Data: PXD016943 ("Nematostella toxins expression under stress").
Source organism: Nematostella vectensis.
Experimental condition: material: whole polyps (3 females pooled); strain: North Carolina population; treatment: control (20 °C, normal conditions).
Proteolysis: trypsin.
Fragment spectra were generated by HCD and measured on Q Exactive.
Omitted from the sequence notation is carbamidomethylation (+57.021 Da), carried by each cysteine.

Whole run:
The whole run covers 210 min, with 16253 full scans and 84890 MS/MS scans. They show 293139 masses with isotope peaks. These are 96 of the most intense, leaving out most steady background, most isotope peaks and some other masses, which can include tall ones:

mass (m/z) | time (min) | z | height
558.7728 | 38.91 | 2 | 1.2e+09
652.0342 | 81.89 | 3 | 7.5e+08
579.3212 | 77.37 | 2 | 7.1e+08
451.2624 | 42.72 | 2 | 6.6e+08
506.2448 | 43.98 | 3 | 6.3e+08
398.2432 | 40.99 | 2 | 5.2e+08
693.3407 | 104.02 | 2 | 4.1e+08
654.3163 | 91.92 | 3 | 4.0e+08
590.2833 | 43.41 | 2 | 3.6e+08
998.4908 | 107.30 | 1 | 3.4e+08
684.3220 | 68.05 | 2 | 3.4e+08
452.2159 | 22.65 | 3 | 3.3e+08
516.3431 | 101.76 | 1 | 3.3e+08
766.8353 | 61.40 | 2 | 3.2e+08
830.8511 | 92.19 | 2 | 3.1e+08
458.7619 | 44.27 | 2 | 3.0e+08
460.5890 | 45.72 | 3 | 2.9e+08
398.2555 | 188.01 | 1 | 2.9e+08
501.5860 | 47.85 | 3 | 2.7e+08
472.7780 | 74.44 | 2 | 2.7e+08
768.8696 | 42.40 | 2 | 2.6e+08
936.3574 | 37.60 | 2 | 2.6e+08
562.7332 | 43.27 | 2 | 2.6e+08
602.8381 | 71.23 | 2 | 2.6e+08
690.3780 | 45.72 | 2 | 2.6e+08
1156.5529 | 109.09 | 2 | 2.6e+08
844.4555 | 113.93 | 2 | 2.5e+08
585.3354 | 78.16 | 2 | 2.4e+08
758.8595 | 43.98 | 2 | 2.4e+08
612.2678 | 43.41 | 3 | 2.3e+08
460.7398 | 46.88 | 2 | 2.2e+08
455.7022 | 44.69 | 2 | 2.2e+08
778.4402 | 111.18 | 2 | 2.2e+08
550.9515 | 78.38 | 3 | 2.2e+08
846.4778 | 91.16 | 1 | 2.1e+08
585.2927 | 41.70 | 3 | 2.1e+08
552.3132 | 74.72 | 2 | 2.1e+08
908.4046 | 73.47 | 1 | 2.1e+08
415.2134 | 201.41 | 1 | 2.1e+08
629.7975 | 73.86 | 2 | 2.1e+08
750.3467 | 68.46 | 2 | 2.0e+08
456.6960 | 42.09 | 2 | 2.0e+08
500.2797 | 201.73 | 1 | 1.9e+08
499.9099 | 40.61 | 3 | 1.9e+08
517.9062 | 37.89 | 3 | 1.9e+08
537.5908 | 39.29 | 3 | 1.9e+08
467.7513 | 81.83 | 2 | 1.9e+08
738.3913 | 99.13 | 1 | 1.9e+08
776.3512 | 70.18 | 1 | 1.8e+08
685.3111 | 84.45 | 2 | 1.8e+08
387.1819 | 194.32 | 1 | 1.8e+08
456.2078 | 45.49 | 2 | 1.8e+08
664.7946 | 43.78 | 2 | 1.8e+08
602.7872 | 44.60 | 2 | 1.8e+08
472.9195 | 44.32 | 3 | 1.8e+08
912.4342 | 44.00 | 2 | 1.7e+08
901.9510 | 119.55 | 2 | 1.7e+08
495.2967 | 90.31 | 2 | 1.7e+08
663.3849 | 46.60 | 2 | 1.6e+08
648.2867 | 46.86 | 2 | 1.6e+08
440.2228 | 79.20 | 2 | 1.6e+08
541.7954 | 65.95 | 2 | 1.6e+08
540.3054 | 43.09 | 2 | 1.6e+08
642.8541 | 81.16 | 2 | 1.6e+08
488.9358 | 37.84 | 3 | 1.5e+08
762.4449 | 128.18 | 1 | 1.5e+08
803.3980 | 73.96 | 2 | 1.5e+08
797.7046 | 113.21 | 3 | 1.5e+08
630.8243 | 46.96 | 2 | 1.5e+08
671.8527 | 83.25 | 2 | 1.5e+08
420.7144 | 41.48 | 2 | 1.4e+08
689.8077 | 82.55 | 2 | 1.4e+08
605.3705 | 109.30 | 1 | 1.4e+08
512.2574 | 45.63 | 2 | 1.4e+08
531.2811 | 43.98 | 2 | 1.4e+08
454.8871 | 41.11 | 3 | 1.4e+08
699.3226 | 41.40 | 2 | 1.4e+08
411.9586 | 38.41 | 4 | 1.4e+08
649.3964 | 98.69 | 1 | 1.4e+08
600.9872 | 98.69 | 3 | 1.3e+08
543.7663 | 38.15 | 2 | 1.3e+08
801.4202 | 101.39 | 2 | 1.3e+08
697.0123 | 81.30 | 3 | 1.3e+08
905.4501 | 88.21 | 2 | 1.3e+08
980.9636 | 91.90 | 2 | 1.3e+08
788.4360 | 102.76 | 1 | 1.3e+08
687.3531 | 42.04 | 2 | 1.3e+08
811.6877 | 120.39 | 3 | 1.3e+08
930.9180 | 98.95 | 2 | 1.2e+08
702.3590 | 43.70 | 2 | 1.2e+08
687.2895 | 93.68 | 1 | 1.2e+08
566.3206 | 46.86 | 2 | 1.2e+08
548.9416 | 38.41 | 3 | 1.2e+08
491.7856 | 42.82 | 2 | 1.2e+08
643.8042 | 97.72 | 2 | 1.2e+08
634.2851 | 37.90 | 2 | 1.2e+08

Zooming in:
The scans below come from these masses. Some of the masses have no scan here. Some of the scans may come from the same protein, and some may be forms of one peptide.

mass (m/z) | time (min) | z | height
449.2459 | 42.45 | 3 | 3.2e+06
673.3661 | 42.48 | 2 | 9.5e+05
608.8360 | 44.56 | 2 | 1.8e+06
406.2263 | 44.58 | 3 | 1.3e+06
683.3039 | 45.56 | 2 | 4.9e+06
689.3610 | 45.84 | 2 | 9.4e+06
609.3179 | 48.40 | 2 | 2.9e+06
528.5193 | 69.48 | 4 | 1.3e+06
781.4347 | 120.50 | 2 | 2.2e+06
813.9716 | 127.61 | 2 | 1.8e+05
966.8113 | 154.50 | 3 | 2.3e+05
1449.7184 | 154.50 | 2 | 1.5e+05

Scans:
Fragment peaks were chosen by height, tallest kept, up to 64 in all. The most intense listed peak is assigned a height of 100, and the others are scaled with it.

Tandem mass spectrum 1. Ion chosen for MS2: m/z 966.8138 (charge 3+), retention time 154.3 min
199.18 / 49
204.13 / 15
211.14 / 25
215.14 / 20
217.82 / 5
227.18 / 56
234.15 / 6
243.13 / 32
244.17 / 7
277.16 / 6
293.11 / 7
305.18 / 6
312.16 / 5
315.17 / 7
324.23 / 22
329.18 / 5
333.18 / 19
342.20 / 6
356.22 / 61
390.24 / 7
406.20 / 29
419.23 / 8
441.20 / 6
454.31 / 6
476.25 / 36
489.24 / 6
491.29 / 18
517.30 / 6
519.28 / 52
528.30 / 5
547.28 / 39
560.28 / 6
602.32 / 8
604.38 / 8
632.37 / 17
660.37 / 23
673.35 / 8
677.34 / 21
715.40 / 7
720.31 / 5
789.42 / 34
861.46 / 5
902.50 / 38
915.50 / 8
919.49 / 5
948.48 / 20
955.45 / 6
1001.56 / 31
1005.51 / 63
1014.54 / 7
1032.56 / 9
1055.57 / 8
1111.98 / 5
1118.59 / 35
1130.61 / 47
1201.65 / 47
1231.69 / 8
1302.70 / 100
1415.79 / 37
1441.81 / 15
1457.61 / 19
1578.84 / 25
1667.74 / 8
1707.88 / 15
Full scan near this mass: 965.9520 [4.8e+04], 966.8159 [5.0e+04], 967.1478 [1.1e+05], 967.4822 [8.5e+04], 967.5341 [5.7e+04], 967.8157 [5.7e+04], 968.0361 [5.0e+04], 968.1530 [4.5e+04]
Best hit: ELLSEYGYDGDNTPIIIGSALCALEGK (99%)
Protein: Elongation factor Tu (NEMVEDRAFT_v1g229673, A7S8T2)
Fragment ions: 1005.51 -> y10 | 356.22 -> b3 | 1118.59 -> y11 | 243.13 -> b2 | 324.23 -> int. PII | 677.34 -> y6 | 215.14 -> a2 | 948.48 -> y9 | 1457.61 -> b13 | 333.18 -> y3 | 204.13 -> y2 | 1441.81 -> y14 | 1667.74 -> b15 | 1231.69 -> y12 | 315.17 -> y3-H2O | 517.30 -> y5 | 955.45 -> b8 | 861.46 -> y8 | 329.18 -> int. IGSA

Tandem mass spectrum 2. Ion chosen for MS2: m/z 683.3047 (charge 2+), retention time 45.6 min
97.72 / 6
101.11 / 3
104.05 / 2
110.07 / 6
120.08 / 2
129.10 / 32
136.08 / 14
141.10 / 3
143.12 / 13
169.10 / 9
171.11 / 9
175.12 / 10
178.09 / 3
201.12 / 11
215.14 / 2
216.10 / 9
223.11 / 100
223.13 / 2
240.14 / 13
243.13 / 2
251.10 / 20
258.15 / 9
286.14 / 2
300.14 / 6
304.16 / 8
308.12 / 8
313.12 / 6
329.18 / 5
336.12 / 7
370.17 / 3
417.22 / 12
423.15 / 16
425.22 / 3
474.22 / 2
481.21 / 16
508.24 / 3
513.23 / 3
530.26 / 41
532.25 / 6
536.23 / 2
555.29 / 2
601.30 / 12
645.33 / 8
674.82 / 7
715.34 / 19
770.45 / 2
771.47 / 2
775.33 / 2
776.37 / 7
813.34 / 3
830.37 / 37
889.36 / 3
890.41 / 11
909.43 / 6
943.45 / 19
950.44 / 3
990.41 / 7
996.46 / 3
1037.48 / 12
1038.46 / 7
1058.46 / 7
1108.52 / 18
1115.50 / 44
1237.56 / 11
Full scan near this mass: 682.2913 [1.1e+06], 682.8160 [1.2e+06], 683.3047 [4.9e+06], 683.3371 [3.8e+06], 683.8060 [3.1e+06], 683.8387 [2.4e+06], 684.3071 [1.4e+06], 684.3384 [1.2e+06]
Best hit: SYGDIDNAPEER (99%)
Protein: Elongation factor Tu (NEMVEDRAFT_v1g229673, A7S8T2)
Fragment ions: 223.11 -> a2 | 1115.50 -> y10 | 530.26 -> y4 | 830.37 -> y7 | 251.10 -> b2 | 943.45 -> y8 | 715.34 -> y6 | 423.15 -> b4 | 136.08 -> Y immonium | 601.30 -> y5 | 175.12 -> y1 | 169.10 -> int. AP | 304.16 -> y2 | 308.12 -> b3 | 1058.46 -> y9 | 336.12 -> int. YGD | 508.24 -> a5 | 813.34 -> y7-NH3 | 513.23 -> y4-NH3 | 141.10 -> int. AP-CO | 286.14 -> int. GDI | 536.23 -> b5

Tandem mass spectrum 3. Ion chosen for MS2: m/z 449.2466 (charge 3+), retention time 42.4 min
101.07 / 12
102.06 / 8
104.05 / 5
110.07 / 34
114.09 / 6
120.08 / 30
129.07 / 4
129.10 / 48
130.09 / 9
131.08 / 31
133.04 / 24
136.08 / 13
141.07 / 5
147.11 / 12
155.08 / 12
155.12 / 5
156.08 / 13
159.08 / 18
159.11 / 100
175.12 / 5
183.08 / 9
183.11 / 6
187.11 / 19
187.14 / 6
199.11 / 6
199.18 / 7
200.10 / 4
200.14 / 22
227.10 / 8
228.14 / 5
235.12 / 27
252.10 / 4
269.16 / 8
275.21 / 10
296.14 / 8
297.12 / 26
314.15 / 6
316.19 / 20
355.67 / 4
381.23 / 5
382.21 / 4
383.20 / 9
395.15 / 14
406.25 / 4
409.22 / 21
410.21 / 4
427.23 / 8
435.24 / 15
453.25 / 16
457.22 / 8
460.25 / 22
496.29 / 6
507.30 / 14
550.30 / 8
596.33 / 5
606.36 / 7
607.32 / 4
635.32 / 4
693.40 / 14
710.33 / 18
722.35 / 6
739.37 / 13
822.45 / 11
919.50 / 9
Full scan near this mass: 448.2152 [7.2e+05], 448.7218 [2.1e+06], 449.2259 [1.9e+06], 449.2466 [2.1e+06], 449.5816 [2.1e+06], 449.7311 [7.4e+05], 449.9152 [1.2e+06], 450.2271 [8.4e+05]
Best hit: QANLPESVTMKK (99%)
Protein: GST C-terminal domain-containing protein (NEMVEDRAFT_v1g247826, A7SWL2)
Fragment ions: 129.10 -> y1-H2O | 297.12 -> b3-NH3 | 460.25 -> y8²⁺ | 409.22 -> b4-H2O | 693.40 -> y6 | 507.30 -> y4 | 101.07 -> a1 | 147.11 -> y1 | 822.45 -> y7 | 275.21 -> y2 | 919.50 -> y8 | 130.09 -> y1-NH3 | 183.08 -> b2-NH3 | 102.06 -> E immonium | 296.14 -> b3-H2O | 427.23 -> b4 | 606.36 -> y5 | 314.15 -> b3 | 722.35 -> b7-H2O | 104.05 -> M immonium | 406.25 -> y3 | 200.10 -> b2 | 635.32 -> b6-H2O

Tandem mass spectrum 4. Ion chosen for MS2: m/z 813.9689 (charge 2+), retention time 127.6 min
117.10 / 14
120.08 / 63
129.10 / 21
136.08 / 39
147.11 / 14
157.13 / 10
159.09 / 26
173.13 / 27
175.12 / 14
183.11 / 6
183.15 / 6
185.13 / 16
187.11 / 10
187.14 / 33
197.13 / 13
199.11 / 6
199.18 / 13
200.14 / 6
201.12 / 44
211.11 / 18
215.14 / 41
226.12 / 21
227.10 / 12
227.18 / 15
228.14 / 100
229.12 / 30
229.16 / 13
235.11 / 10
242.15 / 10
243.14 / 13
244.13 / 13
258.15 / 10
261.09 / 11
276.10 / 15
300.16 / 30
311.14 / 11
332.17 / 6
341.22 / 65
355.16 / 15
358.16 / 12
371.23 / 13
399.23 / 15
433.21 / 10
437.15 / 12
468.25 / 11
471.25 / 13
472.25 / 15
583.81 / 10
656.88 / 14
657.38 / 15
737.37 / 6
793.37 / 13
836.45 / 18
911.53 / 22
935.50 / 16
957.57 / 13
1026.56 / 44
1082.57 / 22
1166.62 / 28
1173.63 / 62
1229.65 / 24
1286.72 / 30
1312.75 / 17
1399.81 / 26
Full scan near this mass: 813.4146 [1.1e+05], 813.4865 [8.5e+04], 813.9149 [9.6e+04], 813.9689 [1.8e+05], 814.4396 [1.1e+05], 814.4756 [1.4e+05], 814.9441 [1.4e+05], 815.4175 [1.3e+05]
Best hit: VQLLFDVPLEQGLR (90%)
Protein: Elongation factor Tu (NEMVEDRAFT_v1g229673, A7S8T2)
Fragment ions: 228.14 -> b2 | 341.22 -> b3 | 120.08 -> F immonium | 1173.63 -> y10 | 1026.56 -> y9 | 1286.72 -> y11 | 1399.81 -> y12 | 911.53 -> y8 | 211.11 -> b2-NH3 | 175.12 -> y1 | 468.25 -> int. PLEQ | 200.14 -> a2

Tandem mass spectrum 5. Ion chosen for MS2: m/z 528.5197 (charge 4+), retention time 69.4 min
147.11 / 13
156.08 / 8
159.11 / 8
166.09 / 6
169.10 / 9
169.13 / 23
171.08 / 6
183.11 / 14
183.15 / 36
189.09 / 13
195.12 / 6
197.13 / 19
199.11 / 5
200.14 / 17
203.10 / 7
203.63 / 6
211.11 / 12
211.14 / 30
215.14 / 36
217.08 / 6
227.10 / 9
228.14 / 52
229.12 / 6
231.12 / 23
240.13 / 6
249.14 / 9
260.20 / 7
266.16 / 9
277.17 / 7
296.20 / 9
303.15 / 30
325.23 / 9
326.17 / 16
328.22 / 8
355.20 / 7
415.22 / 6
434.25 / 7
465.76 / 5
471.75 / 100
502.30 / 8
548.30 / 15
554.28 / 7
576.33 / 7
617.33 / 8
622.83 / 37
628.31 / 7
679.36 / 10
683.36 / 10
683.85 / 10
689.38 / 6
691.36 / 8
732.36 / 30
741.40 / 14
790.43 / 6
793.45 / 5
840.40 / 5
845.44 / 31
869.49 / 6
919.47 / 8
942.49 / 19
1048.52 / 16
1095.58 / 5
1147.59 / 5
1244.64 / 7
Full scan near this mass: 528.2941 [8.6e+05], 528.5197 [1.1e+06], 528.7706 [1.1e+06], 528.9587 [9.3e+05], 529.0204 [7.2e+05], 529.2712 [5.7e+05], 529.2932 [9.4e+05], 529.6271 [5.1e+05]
Best hit: KHPAFSSTCPEKPDIIHF (90%)
Protein: GST C-terminal domain-containing protein (NEMVEDRAFT_v1g247826, A7SWL2)
Fragment ions: 303.15 -> y2 | 548.30 -> y9²⁺ | 741.40 -> y6 | 266.16 -> b2 | 249.14 -> b2-NH3 | 628.31 -> y10²⁺ | 434.25 -> b4 | 166.09 -> y1 | 869.49 -> y7 | 1095.58 -> y9

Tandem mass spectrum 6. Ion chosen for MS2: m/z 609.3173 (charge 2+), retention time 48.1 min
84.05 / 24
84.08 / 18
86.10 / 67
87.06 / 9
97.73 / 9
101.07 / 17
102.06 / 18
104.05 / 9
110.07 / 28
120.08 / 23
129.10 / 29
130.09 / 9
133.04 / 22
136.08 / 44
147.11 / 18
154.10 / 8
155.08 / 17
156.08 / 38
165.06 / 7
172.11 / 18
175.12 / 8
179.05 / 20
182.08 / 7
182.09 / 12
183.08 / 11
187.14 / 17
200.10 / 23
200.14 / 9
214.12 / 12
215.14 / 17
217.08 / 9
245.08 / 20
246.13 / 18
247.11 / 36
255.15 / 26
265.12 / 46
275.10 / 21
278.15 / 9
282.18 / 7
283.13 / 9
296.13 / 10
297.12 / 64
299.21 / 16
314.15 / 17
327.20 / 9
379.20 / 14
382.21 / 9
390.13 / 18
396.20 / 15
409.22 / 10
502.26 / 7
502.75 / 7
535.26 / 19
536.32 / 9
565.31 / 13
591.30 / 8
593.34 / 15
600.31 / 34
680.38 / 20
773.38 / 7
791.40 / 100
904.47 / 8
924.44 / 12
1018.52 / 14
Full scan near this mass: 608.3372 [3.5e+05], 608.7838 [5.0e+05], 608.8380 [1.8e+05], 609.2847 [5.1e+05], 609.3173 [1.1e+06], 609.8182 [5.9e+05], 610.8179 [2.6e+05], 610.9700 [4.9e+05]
Relative to scan 3, this peptide measures about 128.10 Da lighter. Shared peaks include scan 3's b2, b3 and y1. Moved by the same mass, divided by the ion's charge: that scan's y3 to 278.15 (y2 here), y4 to 379.20 (y3 here), y8 to 791.40 (y7 here), y8²⁺ to 396.20 (y7²⁺ here).
Best hit: QANLPESVTMK (99%)
Protein: GST C-terminal domain-containing protein (NEMVEDRAFT_v1g247826, A7SWL2)
Fragment ions: 791.40 -> y7 | 86.10 -> L/I immonium | 297.12 -> b3-NH3 | 600.31 -> prec-H2O²⁺ | 129.10 -> y1-H2O | 84.05 -> E-H2O immonium | 200.10 -> b2 | 102.06 -> E immonium | 84.08 -> K-NH3 immonium | 172.11 -> a2 | 147.11 -> y1 | 101.07 -> a1 | 314.15 -> b3 | 396.20 -> y7²⁺ | 379.20 -> y3 | 1018.52 -> y9 | 182.09 -> b2-H2O | 183.08 -> b2-NH3 | 409.22 -> b4-H2O | 296.13 -> b3-H2O | 104.05 -> M immonium | 87.06 -> N immonium | 130.09 -> y1-NH3 | 278.15 -> y2 | 217.08 -> int. ES

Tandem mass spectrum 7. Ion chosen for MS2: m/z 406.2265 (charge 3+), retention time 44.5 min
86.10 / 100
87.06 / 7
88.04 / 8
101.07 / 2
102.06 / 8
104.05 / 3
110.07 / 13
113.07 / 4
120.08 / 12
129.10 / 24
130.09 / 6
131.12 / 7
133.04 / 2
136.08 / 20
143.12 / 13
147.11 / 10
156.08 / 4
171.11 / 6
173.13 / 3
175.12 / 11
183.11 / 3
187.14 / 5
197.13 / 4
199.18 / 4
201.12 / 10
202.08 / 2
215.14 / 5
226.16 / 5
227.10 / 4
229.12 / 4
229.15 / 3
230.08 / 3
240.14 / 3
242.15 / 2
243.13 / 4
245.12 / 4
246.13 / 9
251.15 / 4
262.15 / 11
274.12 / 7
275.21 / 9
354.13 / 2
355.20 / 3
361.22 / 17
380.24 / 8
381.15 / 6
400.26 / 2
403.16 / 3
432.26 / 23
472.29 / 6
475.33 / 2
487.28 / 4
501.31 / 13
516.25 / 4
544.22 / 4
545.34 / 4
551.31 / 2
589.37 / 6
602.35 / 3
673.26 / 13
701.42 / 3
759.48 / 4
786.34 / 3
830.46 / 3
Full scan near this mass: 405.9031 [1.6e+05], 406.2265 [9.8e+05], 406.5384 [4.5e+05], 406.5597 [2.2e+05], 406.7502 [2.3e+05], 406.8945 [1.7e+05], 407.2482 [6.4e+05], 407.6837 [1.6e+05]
Best hit: NDDLGINSIKK (90%)
Protein: Elongation factor Tu (NEMVEDRAFT_v1g229673, A7S8T2)
Fragment ions: 86.10 -> L/I immonium | 129.10 -> y1-H2O | 147.11 -> y1 | 275.21 -> y2 | 88.04 -> D immonium | 380.24 -> y7²⁺ | 87.06 -> a1 | 589.37 -> y5 | 130.09 -> y1-NH3 | 759.48 -> y7 | 230.08 -> b2 | 202.08 -> a2 | 475.33 -> y4

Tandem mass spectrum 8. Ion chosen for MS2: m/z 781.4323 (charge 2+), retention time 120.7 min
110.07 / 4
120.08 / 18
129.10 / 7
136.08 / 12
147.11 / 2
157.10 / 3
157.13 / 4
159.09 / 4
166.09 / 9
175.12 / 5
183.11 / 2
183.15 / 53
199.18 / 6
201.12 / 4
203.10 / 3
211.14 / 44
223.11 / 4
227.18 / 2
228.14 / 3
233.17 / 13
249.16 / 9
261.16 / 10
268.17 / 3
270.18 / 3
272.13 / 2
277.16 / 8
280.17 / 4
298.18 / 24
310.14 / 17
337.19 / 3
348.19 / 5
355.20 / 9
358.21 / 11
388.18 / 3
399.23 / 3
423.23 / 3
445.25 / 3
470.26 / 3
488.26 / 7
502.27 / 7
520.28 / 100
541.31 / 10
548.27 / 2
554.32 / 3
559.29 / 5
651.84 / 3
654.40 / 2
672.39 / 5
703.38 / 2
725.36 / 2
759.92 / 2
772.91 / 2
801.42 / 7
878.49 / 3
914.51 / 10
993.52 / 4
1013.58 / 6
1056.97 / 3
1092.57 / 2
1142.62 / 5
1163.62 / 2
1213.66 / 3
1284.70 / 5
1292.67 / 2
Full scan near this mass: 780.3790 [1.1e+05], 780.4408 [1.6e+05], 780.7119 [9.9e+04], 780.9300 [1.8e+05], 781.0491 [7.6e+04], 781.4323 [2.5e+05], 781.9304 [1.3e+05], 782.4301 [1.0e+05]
Best hit: (+43.01)-LLEAVDSHIPTPAR (40%)
Protein: Elongation factor Tu (NEMVEDRAFT_v1g229673, A7S8T2), if the peptide is right
Fragment ions: 541.31 -> y5 | 502.27 -> b9-H2O²⁺ | 129.10 -> a1 | 488.26 -> y9-H2O²⁺ | 175.12 -> y1 | 993.52 -> y9 | 110.07 -> H immonium | 157.10 -> b1 | 270.18 -> b2 | 399.23 -> b3 | 470.26 -> b4 | 878.49 -> y8 | 654.40 -> y6 | 772.91 -> prec-NH3²⁺ | 1163.62 -> y11 | 1292.67 -> y12 | 1092.57 -> y10 | 703.38 -> y13²⁺

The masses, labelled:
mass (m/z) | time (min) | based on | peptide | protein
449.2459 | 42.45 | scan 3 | QANLPESVTMKK | GST C-terminal domain-containing protein (A7SWL2)
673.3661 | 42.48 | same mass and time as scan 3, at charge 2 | QANLPESVTMKK | GST C-terminal domain-containing protein (A7SWL2)
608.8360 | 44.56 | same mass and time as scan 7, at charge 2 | NDDLGINSIKK | Elongation factor Tu (A7S8T2)
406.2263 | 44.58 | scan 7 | NDDLGINSIKK | Elongation factor Tu (A7S8T2)
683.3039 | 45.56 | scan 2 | SYGDIDNAPEER | Elongation factor Tu (A7S8T2)
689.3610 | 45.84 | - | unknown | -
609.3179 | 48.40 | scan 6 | QANLPESVTMK | GST C-terminal domain-containing protein (A7SWL2)
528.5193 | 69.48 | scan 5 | KHPAFSSTCPEKPDIIHF | GST C-terminal domain-containing protein (A7SWL2)
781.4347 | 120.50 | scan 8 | (+43.01)-LLEAVDSHIPTPAR (only a guess) | Elongation factor Tu (A7S8T2), if the peptide is right
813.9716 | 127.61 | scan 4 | VQLLFDVPLEQGLR | Elongation factor Tu (A7S8T2)
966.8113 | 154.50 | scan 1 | ELLSEYGYDGDNTPIIIGSALCALEGK | Elongation factor Tu (A7S8T2)
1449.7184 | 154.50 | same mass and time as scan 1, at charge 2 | ELLSEYGYDGDNTPIIIGSALCALEGK | Elongation factor Tu (A7S8T2)

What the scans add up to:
- Scans 1, 2, 4 and 7: 4 peptides of Elongation factor Tu (NEMVEDRAFT_v1g229673, A7S8T2). These scans cover residues 49-60, 164-201 and 371-384 of its 404 residues. Scan 8 may belong here too.
- Scans 3, 5 and 6: 3 peptides of GST C-terminal domain-containing protein (NEMVEDRAFT_v1g247826, A7SWL2). These scans cover residues 214-231 and 235-246 of its 252 residues.